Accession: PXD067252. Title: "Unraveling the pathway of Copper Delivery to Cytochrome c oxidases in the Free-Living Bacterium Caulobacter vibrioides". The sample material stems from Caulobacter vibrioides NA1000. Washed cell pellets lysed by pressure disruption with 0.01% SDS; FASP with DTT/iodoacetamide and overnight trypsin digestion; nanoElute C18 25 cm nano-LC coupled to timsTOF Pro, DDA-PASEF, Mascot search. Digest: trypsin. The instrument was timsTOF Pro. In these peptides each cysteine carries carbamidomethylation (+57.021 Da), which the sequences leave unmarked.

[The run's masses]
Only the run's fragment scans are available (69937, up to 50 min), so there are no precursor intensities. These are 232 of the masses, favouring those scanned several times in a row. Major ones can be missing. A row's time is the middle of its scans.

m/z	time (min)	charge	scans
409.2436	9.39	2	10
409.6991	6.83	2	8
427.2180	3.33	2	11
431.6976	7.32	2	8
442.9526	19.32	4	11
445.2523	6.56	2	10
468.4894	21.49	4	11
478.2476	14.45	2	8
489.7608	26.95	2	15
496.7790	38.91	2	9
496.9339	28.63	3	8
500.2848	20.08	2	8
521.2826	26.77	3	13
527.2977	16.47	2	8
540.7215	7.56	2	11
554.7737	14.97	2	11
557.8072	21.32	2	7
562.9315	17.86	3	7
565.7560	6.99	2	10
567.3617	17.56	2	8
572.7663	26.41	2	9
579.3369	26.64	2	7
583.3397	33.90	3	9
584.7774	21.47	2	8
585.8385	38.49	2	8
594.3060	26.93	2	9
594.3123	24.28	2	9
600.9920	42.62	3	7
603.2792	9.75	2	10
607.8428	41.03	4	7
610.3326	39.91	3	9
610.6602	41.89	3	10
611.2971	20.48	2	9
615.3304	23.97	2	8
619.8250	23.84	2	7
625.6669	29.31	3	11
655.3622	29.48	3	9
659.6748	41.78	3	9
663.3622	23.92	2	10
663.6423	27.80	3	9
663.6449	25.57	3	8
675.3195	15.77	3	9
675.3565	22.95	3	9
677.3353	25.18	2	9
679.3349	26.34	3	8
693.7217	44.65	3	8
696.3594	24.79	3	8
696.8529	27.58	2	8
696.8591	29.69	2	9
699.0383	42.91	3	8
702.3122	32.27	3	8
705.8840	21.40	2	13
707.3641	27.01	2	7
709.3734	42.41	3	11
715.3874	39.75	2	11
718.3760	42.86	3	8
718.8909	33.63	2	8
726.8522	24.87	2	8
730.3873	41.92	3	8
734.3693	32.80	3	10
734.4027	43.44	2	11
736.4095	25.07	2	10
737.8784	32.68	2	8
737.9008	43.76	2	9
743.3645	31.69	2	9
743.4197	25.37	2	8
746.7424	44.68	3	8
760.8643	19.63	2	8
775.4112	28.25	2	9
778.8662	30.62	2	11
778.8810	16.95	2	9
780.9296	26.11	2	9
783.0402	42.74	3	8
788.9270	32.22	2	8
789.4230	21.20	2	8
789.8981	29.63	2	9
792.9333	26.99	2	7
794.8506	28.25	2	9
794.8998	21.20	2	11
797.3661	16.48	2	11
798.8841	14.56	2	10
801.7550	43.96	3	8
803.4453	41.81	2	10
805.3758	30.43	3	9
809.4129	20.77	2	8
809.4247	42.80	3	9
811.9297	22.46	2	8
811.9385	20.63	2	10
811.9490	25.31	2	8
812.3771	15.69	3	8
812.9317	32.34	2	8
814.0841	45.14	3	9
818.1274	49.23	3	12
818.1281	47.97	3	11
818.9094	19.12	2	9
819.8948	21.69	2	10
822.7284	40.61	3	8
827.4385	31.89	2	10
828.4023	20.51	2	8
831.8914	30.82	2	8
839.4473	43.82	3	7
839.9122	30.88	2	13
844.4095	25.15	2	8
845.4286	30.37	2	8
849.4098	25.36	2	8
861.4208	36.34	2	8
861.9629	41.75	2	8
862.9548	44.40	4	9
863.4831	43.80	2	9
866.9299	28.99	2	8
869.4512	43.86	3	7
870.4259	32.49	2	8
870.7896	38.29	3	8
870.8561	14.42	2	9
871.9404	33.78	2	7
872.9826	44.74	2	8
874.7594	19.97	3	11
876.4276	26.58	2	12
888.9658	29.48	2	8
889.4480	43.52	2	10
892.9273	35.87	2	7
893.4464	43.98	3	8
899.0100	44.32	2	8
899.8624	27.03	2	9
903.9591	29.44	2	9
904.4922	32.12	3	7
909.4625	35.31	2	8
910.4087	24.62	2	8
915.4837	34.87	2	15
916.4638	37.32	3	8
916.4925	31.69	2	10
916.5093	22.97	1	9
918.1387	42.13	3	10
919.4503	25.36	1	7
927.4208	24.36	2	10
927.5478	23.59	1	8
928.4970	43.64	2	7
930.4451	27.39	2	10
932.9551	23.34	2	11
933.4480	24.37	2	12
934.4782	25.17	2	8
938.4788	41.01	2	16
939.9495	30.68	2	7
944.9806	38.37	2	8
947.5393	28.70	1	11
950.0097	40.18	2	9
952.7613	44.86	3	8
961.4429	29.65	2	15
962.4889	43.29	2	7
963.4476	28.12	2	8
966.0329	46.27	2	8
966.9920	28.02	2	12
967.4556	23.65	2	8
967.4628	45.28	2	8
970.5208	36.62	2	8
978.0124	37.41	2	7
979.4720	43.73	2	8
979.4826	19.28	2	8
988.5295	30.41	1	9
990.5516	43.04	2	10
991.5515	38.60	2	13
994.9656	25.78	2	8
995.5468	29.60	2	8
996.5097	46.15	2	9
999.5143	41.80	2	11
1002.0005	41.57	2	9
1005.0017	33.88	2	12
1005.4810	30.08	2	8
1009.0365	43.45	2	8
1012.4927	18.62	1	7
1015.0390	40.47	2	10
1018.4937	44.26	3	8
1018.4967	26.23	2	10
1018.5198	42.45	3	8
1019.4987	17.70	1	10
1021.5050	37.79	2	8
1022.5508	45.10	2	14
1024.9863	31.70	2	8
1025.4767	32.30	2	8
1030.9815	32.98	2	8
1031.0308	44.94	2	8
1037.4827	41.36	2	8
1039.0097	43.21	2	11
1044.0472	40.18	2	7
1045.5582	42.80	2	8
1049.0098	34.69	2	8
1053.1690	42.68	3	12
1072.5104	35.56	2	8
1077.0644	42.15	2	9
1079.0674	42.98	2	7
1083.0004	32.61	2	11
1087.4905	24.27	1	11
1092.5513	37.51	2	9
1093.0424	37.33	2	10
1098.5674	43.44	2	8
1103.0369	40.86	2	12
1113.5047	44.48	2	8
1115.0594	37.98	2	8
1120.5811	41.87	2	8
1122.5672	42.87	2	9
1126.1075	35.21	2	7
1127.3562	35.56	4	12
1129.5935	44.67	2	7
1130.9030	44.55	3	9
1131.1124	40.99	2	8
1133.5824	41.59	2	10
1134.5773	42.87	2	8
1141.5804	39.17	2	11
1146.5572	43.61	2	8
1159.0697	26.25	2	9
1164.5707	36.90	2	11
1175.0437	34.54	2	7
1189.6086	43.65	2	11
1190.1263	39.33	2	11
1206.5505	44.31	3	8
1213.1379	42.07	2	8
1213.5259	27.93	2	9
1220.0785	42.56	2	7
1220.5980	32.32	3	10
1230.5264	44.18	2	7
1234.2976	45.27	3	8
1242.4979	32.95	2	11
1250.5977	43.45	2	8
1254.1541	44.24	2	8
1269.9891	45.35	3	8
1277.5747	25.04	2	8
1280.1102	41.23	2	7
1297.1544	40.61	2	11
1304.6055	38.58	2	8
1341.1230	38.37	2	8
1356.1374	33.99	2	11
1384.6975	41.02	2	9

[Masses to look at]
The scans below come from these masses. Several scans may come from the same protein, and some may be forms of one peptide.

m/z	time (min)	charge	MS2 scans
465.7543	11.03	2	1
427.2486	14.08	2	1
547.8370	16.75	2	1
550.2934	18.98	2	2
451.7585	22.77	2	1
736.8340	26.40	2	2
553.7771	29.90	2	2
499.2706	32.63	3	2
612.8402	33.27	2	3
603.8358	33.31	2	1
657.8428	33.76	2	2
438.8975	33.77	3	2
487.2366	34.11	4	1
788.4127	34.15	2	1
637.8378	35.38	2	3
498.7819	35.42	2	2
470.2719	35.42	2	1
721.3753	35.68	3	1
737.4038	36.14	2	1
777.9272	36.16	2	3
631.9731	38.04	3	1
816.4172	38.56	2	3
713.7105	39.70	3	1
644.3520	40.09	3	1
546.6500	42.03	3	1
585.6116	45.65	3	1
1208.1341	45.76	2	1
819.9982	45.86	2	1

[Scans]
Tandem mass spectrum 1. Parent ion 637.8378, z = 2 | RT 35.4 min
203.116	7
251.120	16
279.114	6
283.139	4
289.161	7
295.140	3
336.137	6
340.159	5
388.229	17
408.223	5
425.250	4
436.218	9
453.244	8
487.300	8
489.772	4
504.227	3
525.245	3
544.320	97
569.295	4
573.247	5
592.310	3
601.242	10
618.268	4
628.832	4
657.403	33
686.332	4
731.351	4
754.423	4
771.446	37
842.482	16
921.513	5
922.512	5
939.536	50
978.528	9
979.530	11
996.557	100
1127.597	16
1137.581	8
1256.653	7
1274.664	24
Marked peaks: 289.161 = y2 +NR | 388.229 = y3 +V | 487.300 = y4 +V | 544.320 = y5 +G | 657.403 = y6 +L | 771.446 = y7 +N | 842.482 = y8 +A | 939.536 = y9 +P | 996.557 = y10 +G | 1127.597 = y11 +M | 279.114 = b2 +FM | 336.137 = b3 +G | 504.227 = b5 +PA | 618.268 = b6 +N | 731.351 = b7 +L | 754.423 = y7-NH3 | 922.512 = y9-NH3 | 979.530 = y10-NH3 | 601.242 = b6-NH3 | 251.120 = a2 | 628.832 = precursor-H2O++ | 1274.664 = precursor | 283.139 = int(PAN) | 340.159 = int(GPAN) | 453.244 = int(PANLG)
Sequences that fit:
#1 FMGPANLGVVNR, 0.99

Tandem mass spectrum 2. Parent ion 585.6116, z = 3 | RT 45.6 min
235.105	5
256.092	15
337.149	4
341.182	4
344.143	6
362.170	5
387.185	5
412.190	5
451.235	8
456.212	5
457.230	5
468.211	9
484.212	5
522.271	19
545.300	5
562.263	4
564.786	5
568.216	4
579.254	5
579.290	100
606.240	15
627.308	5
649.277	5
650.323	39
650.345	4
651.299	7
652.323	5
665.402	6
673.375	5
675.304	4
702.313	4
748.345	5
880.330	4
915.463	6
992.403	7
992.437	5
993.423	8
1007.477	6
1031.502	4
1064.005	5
Marked peaks: 451.235 = y3 +EFR | 522.271 = y4 +A | 579.290 = y5 +G | 650.323 = y6 +A | 1007.477 = y9 +DEL | 627.308 = y11++ +FV | 387.185 = b4 | 649.277 = b6 +DF | 748.345 = b7 +V | 992.437 = b9 +DE | 562.263 = y5-NH3 | 256.092 = b3-H2O | 484.212 = b5-H2O | 344.143 = int(VDE) | 362.170 = int(DFV) | 457.230 = int(VDEL)
Sequences that fit:
#1 GSEIDFVDELAGAEFR, 0.99

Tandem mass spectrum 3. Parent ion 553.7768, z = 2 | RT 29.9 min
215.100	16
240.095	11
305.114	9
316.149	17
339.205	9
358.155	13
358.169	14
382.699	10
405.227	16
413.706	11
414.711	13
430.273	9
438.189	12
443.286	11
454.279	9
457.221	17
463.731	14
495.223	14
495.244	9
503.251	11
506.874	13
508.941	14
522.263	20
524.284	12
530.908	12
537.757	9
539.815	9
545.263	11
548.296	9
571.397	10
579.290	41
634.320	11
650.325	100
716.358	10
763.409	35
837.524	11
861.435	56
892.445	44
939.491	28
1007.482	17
Against scan 2, this peptide measures about 648.27 Da lighter. Recurring here: scan 2's y4, y5, y6 and y9.
Marked peaks: 522.263 = y4 | 579.290 = y5 +G | 650.325 = y6 +A | 763.409 = y7 +L | 892.445 = y8 +E | 1007.482 = y9 +D | 215.100 = b2 +VD | 457.221 = b4 +EL | 495.244 = y9-H2O++ | 316.149 = a3 | 545.263 = precursor-NH3++
Sequences that fit:
#1 VDELAGAEFR, 0.99

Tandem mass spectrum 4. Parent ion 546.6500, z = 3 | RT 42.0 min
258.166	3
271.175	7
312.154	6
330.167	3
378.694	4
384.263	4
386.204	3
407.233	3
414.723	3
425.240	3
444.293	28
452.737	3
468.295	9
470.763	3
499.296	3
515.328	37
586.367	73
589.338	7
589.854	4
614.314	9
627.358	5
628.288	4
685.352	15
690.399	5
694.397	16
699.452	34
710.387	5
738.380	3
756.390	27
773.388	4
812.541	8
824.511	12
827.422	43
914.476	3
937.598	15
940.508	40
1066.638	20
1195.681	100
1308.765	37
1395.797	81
Marked peaks: 468.295 = y4 | 824.511 = y7 +LSR | 937.598 = y8 +L | 1066.638 = y9 +E | 1195.681 = y10 +E | 1308.765 = y11 +I | 1395.797 = y12 +S | 330.167 = b3 +EIS | 694.397 = y6-NH3 | 589.338 = y10-H2O++ | 312.154 = b3-H2O | 425.240 = b4-H2O
Sequences that fit:
#1 EISIEELLSRPPVR, 0.90
Likely also present: KGAELDAAALIAAGVIR (3+), giving 386.204 = b4 | 444.293 = y4 | 515.328 = y5 | 586.367 = y6 | 614.314 = b6 | 685.352 = b7 | 699.452 = y7 | 756.390 = b8 | 812.541 = y8 | 827.422 = b9 | 940.508 = b10

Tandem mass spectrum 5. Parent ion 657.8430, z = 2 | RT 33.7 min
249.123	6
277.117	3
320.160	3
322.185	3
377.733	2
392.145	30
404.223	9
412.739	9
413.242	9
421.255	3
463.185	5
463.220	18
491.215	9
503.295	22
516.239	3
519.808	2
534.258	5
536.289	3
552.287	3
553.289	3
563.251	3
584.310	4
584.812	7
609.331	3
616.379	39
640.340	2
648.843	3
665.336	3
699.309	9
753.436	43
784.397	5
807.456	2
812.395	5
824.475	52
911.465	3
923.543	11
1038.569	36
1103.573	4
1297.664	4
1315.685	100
Marked peaks: 404.223 = y4 | 503.295 = y5 +V | 616.379 = y6 +L | 753.436 = y7 +H | 824.475 = y8 +A | 412.739 = y8++ | 923.543 = y9 +V | 1038.569 = y10 +D | 584.310 = y11++ +E | 277.117 = b2 +FE | 392.145 = b3 +D | 491.215 = b4 +V | 699.309 = b6 +AH | 812.395 = b7 +L | 911.465 = b8 +V | 249.123 = a2 | 463.220 = a4 | 784.397 = a7 | 648.843 = precursor-H2O++ | 322.185 = int(AHL) | 421.255 = int(VAHL) | 413.242 = y8++ isotope
Sequences that fit:
#1 FEDVAHLVAGTR, 0.99

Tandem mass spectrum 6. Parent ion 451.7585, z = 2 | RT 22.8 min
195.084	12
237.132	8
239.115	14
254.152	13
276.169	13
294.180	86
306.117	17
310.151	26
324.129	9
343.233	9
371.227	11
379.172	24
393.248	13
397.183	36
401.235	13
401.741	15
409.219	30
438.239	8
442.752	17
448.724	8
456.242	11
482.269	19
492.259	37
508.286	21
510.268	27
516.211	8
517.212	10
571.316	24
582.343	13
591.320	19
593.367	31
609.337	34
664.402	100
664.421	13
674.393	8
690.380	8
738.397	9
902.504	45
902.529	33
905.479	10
Marked peaks: 294.180 = y2 +FK | 393.248 = y3 +V | 593.367 = y5 +SL | 664.402 = y6 +A | 401.235 = y7++ +H | 239.115 = b2 +TH | 310.151 = b3 +A | 397.183 = b4 +S | 510.268 = b5 +L | 609.337 = b6 +V | 276.169 = y2-H2O | 379.172 = b4-H2O | 492.259 = b5-H2O | 591.320 = b6-H2O | 738.397 = b7-H2O | 482.269 = a5 | 442.752 = precursor-H2O++ | 902.504 = precursor | 371.227 = int(ASLV) | 409.219 = int(HASL)
Sequences that fit:
#1 THASLVFK, 0.99

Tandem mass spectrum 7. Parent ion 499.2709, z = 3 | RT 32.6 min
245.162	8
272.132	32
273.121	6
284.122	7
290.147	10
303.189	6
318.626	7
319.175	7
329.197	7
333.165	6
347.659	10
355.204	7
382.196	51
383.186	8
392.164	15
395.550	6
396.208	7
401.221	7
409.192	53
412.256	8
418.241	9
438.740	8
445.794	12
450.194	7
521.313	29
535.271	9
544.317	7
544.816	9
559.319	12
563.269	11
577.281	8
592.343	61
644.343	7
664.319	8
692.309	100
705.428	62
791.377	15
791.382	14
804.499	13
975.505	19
Marked peaks: 521.313 = y5 | 592.343 = y6 +A | 705.428 = y7 +L | 804.499 = y8 +V | 544.317 = y11++ +PGE | 272.132 = b2 +DR | 409.192 = b3 +H | 563.269 = b5 +PG | 692.309 = b6 +E | 791.377 = b7 +V | 975.505 = b9 +LA | 392.164 = b3-NH3 | 535.271 = a5 | 664.319 = a6 | 284.122 = int(PGE) | 544.816 = y11++ isotope
Sequences that fit:
#1 DRHPGEVLAFAGVK, 0.99

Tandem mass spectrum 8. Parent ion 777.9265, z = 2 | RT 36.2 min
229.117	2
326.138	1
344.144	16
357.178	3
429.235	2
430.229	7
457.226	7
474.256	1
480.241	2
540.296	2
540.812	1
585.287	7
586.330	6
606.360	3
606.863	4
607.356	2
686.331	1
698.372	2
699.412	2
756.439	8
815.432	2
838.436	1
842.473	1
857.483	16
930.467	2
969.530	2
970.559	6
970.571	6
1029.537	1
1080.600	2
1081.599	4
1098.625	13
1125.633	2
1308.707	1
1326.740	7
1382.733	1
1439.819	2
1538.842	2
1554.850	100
Marked peaks: 430.229 = y4 | 586.330 = y5 +R | 699.412 = y6 +L | 756.439 = y7 +G | 857.483 = y8 +T | 970.571 = y9 +I | 1098.625 = y10 +Q | 606.360 = y11++ +I | 1326.740 = y12 +D | 1439.819 = y13 +I | 229.117 = b2 +DI | 344.144 = b3 +D | 457.226 = b4 +I | 585.287 = b5 +Q | 698.372 = b6 +I | 969.530 = b9 +TGL | 1125.633 = b10 +R | 1080.600 = y10-H2O | 1081.599 = y10-NH3 | 540.812 = y10-H2O++ | 1308.707 = y12-H2O | 326.138 = b3-H2O | 838.436 = b8-H2O | 429.235 = a4 | 1554.850 = precursor | 357.178 = int(DIQ) | 606.863 = y11++ isotope
Sequences that fit:
#1 DIDIQITGLRPGEK, 0.99

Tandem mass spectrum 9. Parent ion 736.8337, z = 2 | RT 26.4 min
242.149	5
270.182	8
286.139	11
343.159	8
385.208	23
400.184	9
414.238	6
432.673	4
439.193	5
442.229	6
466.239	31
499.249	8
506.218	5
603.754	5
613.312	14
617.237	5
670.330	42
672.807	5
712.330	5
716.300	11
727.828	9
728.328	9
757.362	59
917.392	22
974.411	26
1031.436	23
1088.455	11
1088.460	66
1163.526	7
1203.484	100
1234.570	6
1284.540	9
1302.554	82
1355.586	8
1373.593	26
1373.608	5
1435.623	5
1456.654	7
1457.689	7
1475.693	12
Marked peaks: 466.239 = y3 +QYR | 613.312 = y4 +F | 670.330 = y5 +G | 757.362 = y6 +S | 917.392 = y7 +C | 974.411 = y8 +G | 1031.436 = y9 +G | 1088.460 = y10 +G | 1203.484 = y11 +D | 1302.554 = y12 +V | 1373.593 = y13 +A | 270.182 = b3 +VAV | 385.208 = b4 +D | 442.229 = b5 +G | 499.249 = b6 +G | 716.300 = b8 +GC | 1284.540 = y12-H2O | 1355.586 = y13-H2O | 414.238 = a5 | 727.828 = precursor-H2O++ | 728.328 = precursor-NH3++ | 286.139 = int(AVD) | 343.159 = int(AVDG)
Sequences that fit:
#1 VAVDGGGCSGFQYR, 0.99

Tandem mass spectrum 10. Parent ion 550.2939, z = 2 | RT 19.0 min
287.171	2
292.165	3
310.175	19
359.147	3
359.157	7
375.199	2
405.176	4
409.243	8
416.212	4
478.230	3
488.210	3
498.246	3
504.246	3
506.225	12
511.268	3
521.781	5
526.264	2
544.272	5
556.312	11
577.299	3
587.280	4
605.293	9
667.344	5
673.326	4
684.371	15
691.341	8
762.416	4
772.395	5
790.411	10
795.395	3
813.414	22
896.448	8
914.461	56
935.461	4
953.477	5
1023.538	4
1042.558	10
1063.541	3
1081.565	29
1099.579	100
Marked peaks: 310.175 = y2 +YK | 409.243 = y3 +V | 556.312 = y4 +F | 684.371 = y5 +Q | 813.414 = y6 +E | 914.461 = y7 +T | 1042.558 = y8 +K | 521.781 = y8++ | 287.171 = b3 +GKT | 416.212 = b4 +E | 544.272 = b5 +Q | 691.341 = b6 +F | 790.411 = b7 +V | 953.477 = b8 +Y | 292.165 = y2-H2O | 667.344 = y5-NH3 | 896.448 = y7-H2O | 526.264 = b5-H2O | 673.326 = b6-H2O | 772.395 = b7-H2O | 935.461 = b8-H2O | 762.416 = a7 | 1099.579 = precursor | 359.157 = int(TEQ) | 375.199 = int(QFV) | 405.176 = int(EQF) | 504.246 = int(EQFV) | 506.225 = int(TEQF)
Sequences that fit:
#1 GKTEQFVYK, 0.99

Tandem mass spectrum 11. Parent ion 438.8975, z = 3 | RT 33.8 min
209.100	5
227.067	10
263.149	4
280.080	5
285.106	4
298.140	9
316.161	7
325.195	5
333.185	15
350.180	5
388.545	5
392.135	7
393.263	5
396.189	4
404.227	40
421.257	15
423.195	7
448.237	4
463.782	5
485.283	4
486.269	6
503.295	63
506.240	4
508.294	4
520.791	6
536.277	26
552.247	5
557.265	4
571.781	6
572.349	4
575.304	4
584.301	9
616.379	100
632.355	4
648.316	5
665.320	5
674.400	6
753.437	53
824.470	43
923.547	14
Same neutral mass as scan 5, at another charge and at about the same time. Recurring here: scan 5's y4, y5, y6, y7, y8, y9 and y11++.
Marked peaks: 333.185 = y3 +GTR | 404.227 = y4 +A | 503.295 = y5 +V | 616.379 = y6 +L | 753.437 = y7 +H | 824.470 = y8 +A | 923.547 = y9 +V | 584.301 = y11++ +ED | 316.161 = y3-NH3 | 485.283 = y5-H2O | 486.269 = y5-NH3 | 575.304 = y11-H2O++ | 421.257 = int(VAHL)
Sequences that fit:
#1 FEDVAHLVAGTR, 0.99

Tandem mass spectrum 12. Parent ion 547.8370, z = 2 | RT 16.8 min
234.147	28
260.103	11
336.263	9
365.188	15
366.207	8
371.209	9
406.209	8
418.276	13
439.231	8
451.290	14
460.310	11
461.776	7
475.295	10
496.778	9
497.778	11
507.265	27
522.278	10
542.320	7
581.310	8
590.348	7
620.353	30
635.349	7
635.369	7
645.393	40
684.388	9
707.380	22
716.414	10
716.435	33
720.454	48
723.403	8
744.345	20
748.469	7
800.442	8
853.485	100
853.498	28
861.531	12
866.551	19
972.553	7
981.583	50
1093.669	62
Marked peaks: 234.147 = y2 +SK | 460.310 = y4 +LI | 645.393 = y6 +GQ | 716.435 = y7 +A | 853.485 = y8 +H | 981.583 = y9 +K | 635.369 = b6 | 861.531 = b8 +LI | 366.207 = b7-NH3++
Sequences that fit:
#1 LKHAGQLISK, 0.99

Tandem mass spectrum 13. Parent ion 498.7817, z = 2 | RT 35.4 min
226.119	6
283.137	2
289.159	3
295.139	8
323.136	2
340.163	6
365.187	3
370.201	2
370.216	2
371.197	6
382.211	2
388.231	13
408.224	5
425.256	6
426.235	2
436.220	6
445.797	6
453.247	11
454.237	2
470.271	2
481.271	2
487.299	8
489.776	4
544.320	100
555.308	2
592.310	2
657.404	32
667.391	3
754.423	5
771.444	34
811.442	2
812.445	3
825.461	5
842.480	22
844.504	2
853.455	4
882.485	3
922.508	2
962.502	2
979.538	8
Compared with scan 1, the neutral mass is about 278.11 Da lighter. Shared peaks include that scan's y2, y3, y4, y5, y6, y7 and y8. Shifted by that mass: scan 1's b5 to 226.119 (b3 here), b6 to 340.163 (b4 here), b7 to 453.247 (b5 here).
Marked peaks: 289.159 = y2 +NR | 388.231 = y3 +V | 487.299 = y4 +V | 544.320 = y5 +G | 657.404 = y6 +L | 771.444 = y7 +N | 842.480 = y8 +A | 470.271 = y9++ +P | 226.119 = b3 +GPA | 340.163 = b4 +N | 453.247 = b5 +L | 754.423 = y7-NH3 | 825.461 = y8-NH3 | 922.508 = y9-NH3 | 323.136 = b4-NH3 | 436.220 = b5-NH3 | 592.310 = b7-NH3 | 489.776 = precursor-H2O++
Sequences that fit:
#1 GPANLGVVNR, 0.99

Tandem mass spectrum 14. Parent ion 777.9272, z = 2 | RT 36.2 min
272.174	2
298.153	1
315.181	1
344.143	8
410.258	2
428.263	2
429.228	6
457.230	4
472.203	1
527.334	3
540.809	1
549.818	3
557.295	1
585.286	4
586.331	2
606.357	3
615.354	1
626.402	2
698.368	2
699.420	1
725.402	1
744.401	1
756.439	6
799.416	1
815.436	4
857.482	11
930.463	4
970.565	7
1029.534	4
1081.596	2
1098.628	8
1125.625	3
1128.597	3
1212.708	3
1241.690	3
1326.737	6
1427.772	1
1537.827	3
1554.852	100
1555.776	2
Same precursor as scan 8 and at about the same time. Shared peaks include that scan's y5, y6, y7, y8, y9, y10, y11++ and y12.
Marked peaks: 586.331 = y5 | 699.420 = y6 +L | 756.439 = y7 +G | 857.482 = y8 +T | 970.565 = y9 +I | 1098.628 = y10 +Q | 549.818 = y10++ | 606.357 = y11++ +I | 1326.737 = y12 +D | 344.143 = b3 +DID | 457.230 = b4 +I | 585.286 = b5 +Q | 698.368 = b6 +I | 799.416 = b7 +T | 1125.625 = b10 +GLR | 1081.596 = y10-NH3 | 540.809 = y10-H2O++ | 557.295 = a5 | 1554.852 = precursor
Sequences that fit:
#1 DIDIQITGLRPGEK, 0.99
Likely also present: KWIVVDAENAVVGR (2+), giving 315.181 = b2 | 428.263 = b3 | 527.334 = b4 | 615.354 = y6 | 626.402 = b5 | 744.401 = y7 | 815.436 = y8 | 930.463 = y9 | 1029.534 = y10 | 1128.597 = y11 | 1241.690 = y12

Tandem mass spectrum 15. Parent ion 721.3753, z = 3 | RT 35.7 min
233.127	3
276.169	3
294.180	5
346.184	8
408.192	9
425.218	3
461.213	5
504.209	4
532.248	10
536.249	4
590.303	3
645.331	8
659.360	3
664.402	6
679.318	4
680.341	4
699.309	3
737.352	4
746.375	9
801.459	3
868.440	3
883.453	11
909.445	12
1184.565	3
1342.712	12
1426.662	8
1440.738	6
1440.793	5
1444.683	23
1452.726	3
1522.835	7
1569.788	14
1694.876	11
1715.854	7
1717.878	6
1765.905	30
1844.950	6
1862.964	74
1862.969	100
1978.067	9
Marked peaks: 294.180 = y2 +FK | 664.402 = y6 | 801.459 = y7 +H | 1522.835 = y13 | 1694.876 = y15 +GD | 1765.905 = y16 +A | 883.453 = y16++ | 1862.964 = y17 +P | 276.169 = y2-H2O | 1844.950 = y17-H2O | 504.209 = int(PAGDY)
Sequences that fit:
#1 ADIPAGDYTLDKTHASLVFK, 0.90

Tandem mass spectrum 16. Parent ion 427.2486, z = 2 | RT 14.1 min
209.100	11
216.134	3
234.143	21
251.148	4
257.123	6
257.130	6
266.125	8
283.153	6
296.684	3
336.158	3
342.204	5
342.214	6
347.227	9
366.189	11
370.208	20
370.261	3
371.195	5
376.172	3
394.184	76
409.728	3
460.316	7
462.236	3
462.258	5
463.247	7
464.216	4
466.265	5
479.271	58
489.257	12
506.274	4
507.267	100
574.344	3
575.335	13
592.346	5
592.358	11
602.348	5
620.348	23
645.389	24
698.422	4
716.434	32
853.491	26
Compared with scan 12, the neutral mass is about 241.18 Da lighter. Shared peaks include that scan's y2, y4, y6 and y7. Shifted by that mass: that scan's b6 to 394.184 (b4 here), b8 to 620.348 (b6 here).
Marked peaks: 234.143 = y2 +SK | 347.227 = y3 +I | 460.316 = y4 +L | 645.389 = y6 +GQ | 716.434 = y7 +A | 209.100 = b2 +HA | 266.125 = b3 +G | 394.184 = b4 +Q | 507.267 = b5 +L | 620.348 = b6 +I | 216.134 = y2-H2O | 698.422 = y7-H2O | 376.172 = b4-H2O | 489.257 = b5-H2O | 602.348 = b6-H2O | 366.189 = a4 | 479.271 = a5 | 592.358 = a6 | 853.491 = precursor | 257.123 = int(AGQ) | 370.208 = int(AGQL)
Sequences that fit:
#1 HAGQLISK, 0.99

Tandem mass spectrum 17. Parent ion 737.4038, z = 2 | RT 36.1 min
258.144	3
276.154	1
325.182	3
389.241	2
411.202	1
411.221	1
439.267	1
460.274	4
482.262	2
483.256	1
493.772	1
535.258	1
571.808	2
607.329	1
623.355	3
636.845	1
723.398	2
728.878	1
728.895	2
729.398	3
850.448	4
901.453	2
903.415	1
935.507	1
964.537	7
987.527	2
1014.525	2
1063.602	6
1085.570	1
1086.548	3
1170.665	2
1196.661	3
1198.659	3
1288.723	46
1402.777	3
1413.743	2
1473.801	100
Marked peaks: 276.154 = y2 +EK | 389.241 = y3 +L | 1402.777 = y13 | 729.398 = b8 | 1085.570 = b11 +VEQ | 1198.659 = b12 +L | 258.144 = y2-H2O | 1170.665 = a12 | 728.895 = precursor-NH3++ | 1473.801 = precursor
Sequences that fit:
#1 AVAGFSVPVEQLEK, 0.35

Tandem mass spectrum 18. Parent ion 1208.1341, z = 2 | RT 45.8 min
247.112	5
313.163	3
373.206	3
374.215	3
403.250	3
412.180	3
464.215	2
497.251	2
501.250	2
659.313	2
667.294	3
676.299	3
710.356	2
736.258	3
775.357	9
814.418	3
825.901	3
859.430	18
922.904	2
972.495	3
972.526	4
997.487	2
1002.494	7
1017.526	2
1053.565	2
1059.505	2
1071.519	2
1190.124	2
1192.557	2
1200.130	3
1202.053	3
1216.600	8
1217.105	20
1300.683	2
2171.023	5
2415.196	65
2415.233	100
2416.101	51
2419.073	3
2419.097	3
Marked peaks: 373.206 = y3 +PEK | 859.430 = y8 | 972.526 = y9 +L | 1300.683 = y12 +LNT | 676.299 = b6 | 775.357 = b7 +V | 1002.494 = b9 +QV
Sequences that fit:
#1 DPVYSNVQVILNTLPNFGAPEK, 0.90

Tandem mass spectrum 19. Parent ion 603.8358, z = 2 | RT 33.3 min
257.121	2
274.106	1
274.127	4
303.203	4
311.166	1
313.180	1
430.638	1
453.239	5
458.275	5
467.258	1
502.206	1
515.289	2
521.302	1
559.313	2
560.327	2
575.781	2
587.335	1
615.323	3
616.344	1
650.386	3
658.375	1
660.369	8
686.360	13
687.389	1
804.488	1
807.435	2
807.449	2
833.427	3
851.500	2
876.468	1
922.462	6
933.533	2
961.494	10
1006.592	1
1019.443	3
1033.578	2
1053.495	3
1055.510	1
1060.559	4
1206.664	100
Marked peaks: 303.203 = y3 +GVK | 521.302 = y5 +FA | 804.488 = y8 +VLA | 458.275 = y9++ +E(-h2o) | 615.323 = b6 | 686.360 = b7 +A | 833.427 = b8 +F | 961.494 = b10 +AG | 1060.559 = b11 +V | 274.127 = b3-H2O | 1206.664 = precursor
Sequences that fit:
#1 HPGE(-h2o)VLAFAGVK, 0.45

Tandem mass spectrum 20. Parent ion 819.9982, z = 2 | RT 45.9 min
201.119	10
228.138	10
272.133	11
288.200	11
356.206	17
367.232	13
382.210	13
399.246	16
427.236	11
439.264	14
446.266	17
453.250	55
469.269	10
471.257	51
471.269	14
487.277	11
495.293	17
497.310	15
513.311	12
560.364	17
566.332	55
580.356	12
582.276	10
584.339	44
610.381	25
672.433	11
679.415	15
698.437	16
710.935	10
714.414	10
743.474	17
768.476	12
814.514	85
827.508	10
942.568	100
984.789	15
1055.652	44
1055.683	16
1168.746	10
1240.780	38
Marked peaks: 288.200 = y2 +LR | 446.266 = y4 +SA | 672.433 = y6 +LL | 743.474 = y7 +A | 814.514 = y8 +A | 942.568 = y9 +Q | 1055.652 = y10 +I | 1168.746 = y11 +L | 471.257 = b6 | 584.339 = b7 +L | 399.246 = y8-NH3++ | 710.935 = y15-H2O++ | 382.210 = b5-H2O | 453.250 = b6-H2O | 566.332 = b7-H2O | 679.415 = b8-H2O
Sequences that fit:
#1 TVAGAALIQAALLSALR, 0.99

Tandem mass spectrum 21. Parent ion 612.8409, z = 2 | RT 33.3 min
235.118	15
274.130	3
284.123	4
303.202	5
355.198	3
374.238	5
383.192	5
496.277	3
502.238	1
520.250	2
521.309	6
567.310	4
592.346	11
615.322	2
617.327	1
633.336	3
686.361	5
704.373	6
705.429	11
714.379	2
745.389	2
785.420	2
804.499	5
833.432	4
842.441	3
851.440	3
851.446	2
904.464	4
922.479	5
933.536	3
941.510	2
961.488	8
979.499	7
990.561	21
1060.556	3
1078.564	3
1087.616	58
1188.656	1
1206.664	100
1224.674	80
Relative to scan 7, the neutral mass is about 271.12 Da lighter. Shared peaks include scan 7's y5, y6, y7 and y8. Moved by the same mass: scan 7's b7 to 520.250 (b5 here), b9 to 704.373 (b7 here).
Marked peaks: 303.202 = y3 +GVK | 374.238 = y4 +A | 521.309 = y5 +F | 592.346 = y6 +A | 705.429 = y7 +L | 804.499 = y8 +V | 933.536 = y9 +E | 990.561 = y10 +G | 1087.616 = y11 +P | 235.118 = b2 +HP | 520.250 = b5 +GEV | 633.336 = b6 +L | 704.373 = b7 +A | 851.440 = b8 +F | 922.479 = b9 +A | 979.499 = b10 +G | 1078.564 = b11 +V | 274.130 = b3-H2O | 502.238 = b5-H2O | 615.322 = b6-H2O | 686.361 = b7-H2O | 833.432 = b8-H2O | 904.464 = b9-H2O | 961.488 = b10-H2O | 1060.556 = b11-H2O | 1224.674 = precursor | 284.123 = int(PGE) | 383.192 = int(PGEV) | 496.277 = int(PGEVL) | 567.310 = int(PGEVLA)
Sequences that fit:
#1 HPGEVLAFAGVK, 0.99

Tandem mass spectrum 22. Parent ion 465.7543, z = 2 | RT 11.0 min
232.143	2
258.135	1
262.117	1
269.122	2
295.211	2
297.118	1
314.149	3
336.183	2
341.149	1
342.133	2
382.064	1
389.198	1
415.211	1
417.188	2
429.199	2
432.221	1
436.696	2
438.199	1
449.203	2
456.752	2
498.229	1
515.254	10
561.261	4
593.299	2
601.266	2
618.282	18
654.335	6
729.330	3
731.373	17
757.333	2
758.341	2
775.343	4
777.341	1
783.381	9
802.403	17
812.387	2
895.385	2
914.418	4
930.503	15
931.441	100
Marked peaks: 232.143 = y2 +GR | 432.221 = y4 +AE | 561.261 = y5 +E | 618.282 = y6 +G | 731.373 = y7 +I | 802.403 = y8 +A | 601.266 = y6-NH3 | 295.211 = b3-H2O | 456.752 = precursor-H2O++ | 930.503 = precursor
Sequences that fit:
#1 KAIGEAEGR, 0.99

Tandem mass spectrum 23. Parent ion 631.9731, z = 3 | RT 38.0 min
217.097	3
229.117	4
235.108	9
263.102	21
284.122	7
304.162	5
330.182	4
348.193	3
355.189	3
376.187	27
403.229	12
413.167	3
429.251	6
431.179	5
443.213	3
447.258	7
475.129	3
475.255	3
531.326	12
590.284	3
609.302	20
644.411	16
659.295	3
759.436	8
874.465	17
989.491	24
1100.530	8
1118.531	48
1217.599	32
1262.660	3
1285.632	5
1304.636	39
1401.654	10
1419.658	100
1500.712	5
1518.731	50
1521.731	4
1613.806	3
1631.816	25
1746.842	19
Marked peaks: 304.162 = y2 +ER | 403.229 = y3 +V | 531.326 = y4 +K | 644.411 = y5 +L | 759.436 = y6 +D | 874.465 = y7 +D | 989.491 = y8 +D | 1118.531 = y9 +E | 1217.599 = y10 +V | 609.302 = y10++ | 1304.636 = y11 +S | 1419.658 = y12 +D | 1518.731 = y13 +V | 1631.816 = y14 +L | 1746.842 = y15 +D | 263.102 = b2 +FD | 376.187 = b3 +L | 475.255 = b4 +V | 590.284 = b5 +D | 1100.530 = y9-H2O | 1401.654 = y12-H2O | 1500.712 = y13-H2O | 1613.806 = y14-H2O | 235.108 = a2 | 348.193 = a3 | 447.258 = a4 | 229.117 = int(DL) | 431.179 = int(DSVE) | 443.213 = int(DLVD) | 475.129 = int(EDDD)
Sequences that fit:
#1 FDLVDSVEDDDLKVER, 0.99

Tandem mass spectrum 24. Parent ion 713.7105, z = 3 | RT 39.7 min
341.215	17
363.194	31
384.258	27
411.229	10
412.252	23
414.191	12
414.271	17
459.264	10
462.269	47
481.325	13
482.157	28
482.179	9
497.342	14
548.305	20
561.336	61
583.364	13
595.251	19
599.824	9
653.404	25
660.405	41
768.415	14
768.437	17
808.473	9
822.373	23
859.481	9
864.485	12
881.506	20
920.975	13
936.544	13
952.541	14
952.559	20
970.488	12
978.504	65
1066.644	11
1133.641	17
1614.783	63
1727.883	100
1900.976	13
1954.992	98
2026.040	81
Marked peaks: 363.194 = y3 +TSR | 462.269 = y4 +V | 561.336 = y5 +V | 660.405 = y6 +V | 864.485 = y8 +GF | 1133.641 = y11 +PTA | 1614.783 = y16 | 1727.883 = y17 +L | 920.975 = y18++ +L | 1954.992 = y20 +GG | 2026.040 = y21 +A | 412.252 = b5 | 459.264 = y9-H2O++ | 384.258 = a5 | 341.215 = int(GGLL)
Sequences that fit:
#1 LAGGLLGDGHDPTAGFVVVTSR, 0.99

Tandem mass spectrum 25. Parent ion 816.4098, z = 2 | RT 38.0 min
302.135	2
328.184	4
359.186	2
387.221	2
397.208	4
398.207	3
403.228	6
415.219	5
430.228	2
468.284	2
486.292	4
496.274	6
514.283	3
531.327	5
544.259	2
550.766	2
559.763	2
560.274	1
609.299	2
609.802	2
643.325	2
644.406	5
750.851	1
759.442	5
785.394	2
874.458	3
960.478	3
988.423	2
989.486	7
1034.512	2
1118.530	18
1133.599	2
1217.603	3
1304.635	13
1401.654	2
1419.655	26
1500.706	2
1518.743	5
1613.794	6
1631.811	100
Compared with scan 23, this peptide measures about 262.09 Da lighter. Shared peaks include scan 23's y7, y8, y9, y10, y10++, y11, y12 and y13. Moved by the same mass: that scan's b5 to 328.184 (b3 here).
Marked peaks: 403.228 = y3 +VER | 531.327 = y4 +K | 644.406 = y5 +L | 759.442 = y6 +D | 874.458 = y7 +D | 989.486 = y8 +D | 1118.530 = y9 +E | 559.763 = y9++ | 1217.603 = y10 +V | 609.299 = y10++ | 1304.635 = y11 +S | 1419.655 = y12 +D | 1518.743 = y13 +V | 328.184 = b3 +LVD | 415.219 = b4 +S | 514.283 = b5 +V | 643.325 = b6 +E | 988.423 = b9 +DDD | 550.766 = y9-H2O++ | 1401.654 = y12-H2O | 1500.706 = y13-H2O | 750.851 = y13-H2O++ | 397.208 = b4-H2O | 496.274 = b5-H2O | 387.221 = a4 | 486.292 = a5 | 1631.811 = precursor | 302.135 = int(VDS) | 609.802 = y10++ isotope
Sequences that fit:
#1 LVDSVEDDDLKVER, 0.99

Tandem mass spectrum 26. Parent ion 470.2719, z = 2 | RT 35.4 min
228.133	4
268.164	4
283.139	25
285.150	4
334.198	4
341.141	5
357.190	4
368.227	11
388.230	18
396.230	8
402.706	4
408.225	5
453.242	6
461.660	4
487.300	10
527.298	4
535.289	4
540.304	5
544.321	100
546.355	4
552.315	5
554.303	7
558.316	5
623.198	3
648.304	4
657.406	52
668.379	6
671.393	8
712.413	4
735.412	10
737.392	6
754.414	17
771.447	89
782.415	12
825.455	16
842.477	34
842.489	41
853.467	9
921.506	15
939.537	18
Compared with scan 13, the neutral mass is about 57.02 Da lighter. Recurring here: that scan's y3, y4, y5, y6, y7 and y8. Shifted by that mass: that scan's b4 to 283.139 (b3 here), b5 to 396.230 (b4 here).
Marked peaks: 388.230 = y3 +VNR | 487.300 = y4 +V | 544.321 = y5 +G | 657.406 = y6 +L | 771.447 = y7 +N | 842.489 = y8 +A | 283.139 = b3 +PAN | 396.230 = b4 +L | 453.242 = b5 +G | 552.315 = b6 +V | 527.298 = y5-NH3 | 754.414 = y7-NH3 | 825.455 = y8-NH3 | 535.289 = b6-NH3 | 368.227 = a4 | 939.537 = precursor | 228.133 = int(NL)
Sequences that fit:
#1 PANLGVVNR, 0.99

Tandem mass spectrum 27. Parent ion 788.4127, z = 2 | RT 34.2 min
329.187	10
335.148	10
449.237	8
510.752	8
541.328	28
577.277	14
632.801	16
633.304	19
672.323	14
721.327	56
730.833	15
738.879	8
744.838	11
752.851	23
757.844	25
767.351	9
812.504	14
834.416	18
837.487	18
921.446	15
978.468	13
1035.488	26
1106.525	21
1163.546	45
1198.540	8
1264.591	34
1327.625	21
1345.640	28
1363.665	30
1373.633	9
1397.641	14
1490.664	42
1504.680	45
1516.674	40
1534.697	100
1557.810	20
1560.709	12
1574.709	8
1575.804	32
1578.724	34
Marked peaks: 335.148 = y2 +CR | 577.277 = y4 +EL | 721.327 = y6 +GS | 834.416 = y7 +I | 921.446 = y8 +S | 978.468 = y9 +G | 1035.488 = y10 +G | 1106.525 = y11 +A | 1163.546 = y12 +G | 1264.591 = y13 +T | 632.801 = y13++ | 1363.665 = y14 +V | 738.879 = y15++ +L | 541.328 = b6 | 1345.640 = y14-H2O | 837.487 = b10-H2O | 633.304 = y13++ isotope
Sequences that fit:
#1 VLVTGAGGSIGSELCR, 0.99

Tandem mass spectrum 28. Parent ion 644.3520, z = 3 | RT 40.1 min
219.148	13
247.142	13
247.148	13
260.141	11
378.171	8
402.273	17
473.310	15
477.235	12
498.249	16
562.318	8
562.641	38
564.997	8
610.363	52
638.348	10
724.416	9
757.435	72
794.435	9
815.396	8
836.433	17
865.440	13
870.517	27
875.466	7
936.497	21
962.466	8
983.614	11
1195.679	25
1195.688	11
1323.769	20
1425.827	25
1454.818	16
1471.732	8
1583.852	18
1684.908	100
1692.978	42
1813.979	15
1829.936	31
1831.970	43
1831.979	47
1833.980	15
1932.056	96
Marked peaks: 402.273 = y4 | 473.310 = y5 +A | 610.363 = y6 +H | 757.435 = y7 +F | 870.517 = y8 +I | 983.614 = y9 +I | 1195.679 = y11 +PD | 1323.769 = y12 +K | 1454.818 = y13 +M | 1583.852 = y14 +E | 1684.908 = y15 +T | 1831.979 = y16 +F | 247.142 = b2 +VF | 477.235 = b4 +TE | 836.433 = b15++ | 1813.979 = y16-H2O | 219.148 = a2 | 638.348 = precursor-H2O+++ | 260.141 = int(MK)
Sequences that fit:
#1 VFTEMKPDIIFHAAALK, 0.99

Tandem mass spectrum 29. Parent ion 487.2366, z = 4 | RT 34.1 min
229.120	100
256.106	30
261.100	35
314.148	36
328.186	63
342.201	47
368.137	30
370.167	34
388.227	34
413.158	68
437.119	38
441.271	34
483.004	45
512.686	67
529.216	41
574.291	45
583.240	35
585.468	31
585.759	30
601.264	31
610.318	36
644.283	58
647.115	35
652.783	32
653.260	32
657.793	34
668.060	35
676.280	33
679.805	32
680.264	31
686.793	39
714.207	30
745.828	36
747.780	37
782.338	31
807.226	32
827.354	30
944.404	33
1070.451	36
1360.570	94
Marked peaks: 644.283 = y5 | 944.404 = y7 +YH | 679.805 = y11++ | 229.120 = b2 +LD | 342.201 = b3 +L | 441.271 = b4 +V
Sequences that fit:
#1 LDLVFTAQNYHDMHNK, 0.90

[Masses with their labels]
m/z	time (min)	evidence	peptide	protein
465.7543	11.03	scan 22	KAIGEAEGR	HesB protein family (A0A0H3C9R3)
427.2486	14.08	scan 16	HAGQLISK	Low-specificity L-threonine aldolase (A0A0H3CBP0)
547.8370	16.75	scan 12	LKHAGQLISK	Low-specificity L-threonine aldolase (A0A0H3CBP0)
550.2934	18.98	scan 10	GKTEQFVYK	Methyltransferase (A0A0H3C813)
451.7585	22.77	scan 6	THASLVFK	YceI-like domain protein (A0A0H3CB88)
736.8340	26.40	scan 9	VAVDGGGCSGFQYR	HesB protein family (A0A0H3C9R3)
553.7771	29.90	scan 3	VDELAGAEFR	HesB protein family (A0A0H3C9R3)
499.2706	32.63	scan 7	DRHPGEVLAFAGVK	Methyltransferase (A0A0H3C813)
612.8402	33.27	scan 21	HPGEVLAFAGVK	Methyltransferase (A0A0H3C813)
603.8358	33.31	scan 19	HPGE(-h2o)VLAFAGVK (only a guess)	Methyltransferase (A0A0H3C813), if the peptide is right
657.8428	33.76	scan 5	FEDVAHLVAGTR	Nitropropane dioxygenase/trans-enoyl-CoA reductase family (A0A0H3CC85)
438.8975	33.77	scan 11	FEDVAHLVAGTR	Nitropropane dioxygenase/trans-enoyl-CoA reductase family (A0A0H3CC85)
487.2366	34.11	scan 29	LDLVFTAQNYHDMHNK	Methyltransferase (A0A0H3C813)
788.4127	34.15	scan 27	VLVTGAGGSIGSELCR	UDP-N-acetylglucosamine 4,6-dehydratase/UDP-D-quinovosamine 4-dehydrogenase (A0A0H3CEK5)
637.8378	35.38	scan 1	FMGPANLGVVNR	Methyltransferase (A0A0H3C813)
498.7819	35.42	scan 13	GPANLGVVNR	Methyltransferase (A0A0H3C813)
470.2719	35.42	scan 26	PANLGVVNR	Methyltransferase (A0A0H3C813)
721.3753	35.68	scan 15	ADIPAGDYTLDKTHASLVFK	YceI-like domain protein (A0A0H3CB88)
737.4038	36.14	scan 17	AVAGFSVPVEQLEK (only a guess)	a variant or close relative of ATP-dependent DNA helicase (A0A0H3C6D8), if the peptide is right
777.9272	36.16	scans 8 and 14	DIDIQITGLRPGEK	UDP-N-acetylglucosamine 4,6-dehydratase/UDP-D-quinovosamine 4-dehydrogenase (A0A0H3CEK5)
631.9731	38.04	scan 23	FDLVDSVEDDDLKVER	HesB protein family (A0A0H3C9R3)
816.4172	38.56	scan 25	LVDSVEDDDLKVER	HesB protein family (A0A0H3C9R3)
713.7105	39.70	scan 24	LAGGLLGDGHDPTAGFVVVTSR	fdhD
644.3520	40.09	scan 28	VFTEMKPDIIFHAAALK	UDP-N-acetylglucosamine 4,6-dehydratase/UDP-D-quinovosamine 4-dehydrogenase (A0A0H3CEK5)
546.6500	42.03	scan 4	EISIEELLSRPPVR	UDP-N-acetylglucosamine 4,6-dehydratase/UDP-D-quinovosamine 4-dehydrogenase (A0A0H3CEK5)
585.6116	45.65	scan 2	GSEIDFVDELAGAEFR	HesB protein family (A0A0H3C9R3)
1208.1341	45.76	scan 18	DPVYSNVQVILNTLPNFGAPEK	Methyltransferase (A0A0H3C813)
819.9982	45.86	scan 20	TVAGAALIQAALLSALR	UDP-N-acetylglucosamine 4,6-dehydratase/UDP-D-quinovosamine 4-dehydrogenase (A0A0H3CEK5)

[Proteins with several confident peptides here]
- Scans 1, 7, 10, 13, 18, 21, 26 and 29: 8 peptides of Methyltransferase (CCNA_01415, A0A0H3C813). These scans cover residues 61-74, 127-176 and 251-259 of its 265 residues. Scan 19 may belong here too.
- Scans 2, 3, 9, 22, 23 and 25: 6 peptides of HesB protein family (CCNA_02088, A0A0H3C9R3). These scans cover residues 17-25, 31-60 and 77-92 of its 110 residues.
- Scans 4, 8, 14, 20, 27 and 28: 5 peptides of UDP-N-acetylglucosamine 4,6-dehydratase/UDP-D-quinovosamine 4-dehydrogenase (CCNA_03316, A0A0H3CEK5). These scans cover residues 98-114, 259-272, 287-302, 354-370 and 538-551 of its 627 residues.
- Scans 6 and 15: 2 peptides of YceI-like domain protein (CCNA_02692, A0A0H3CB88). These scans cover residues 41-60 of its 230 residues.
- Scans 12 and 16: 2 peptides of Low-specificity L-threonine aldolase (CCNA_03190, A0A0H3CBP0). These scans cover residues 232-241 of its 344 residues.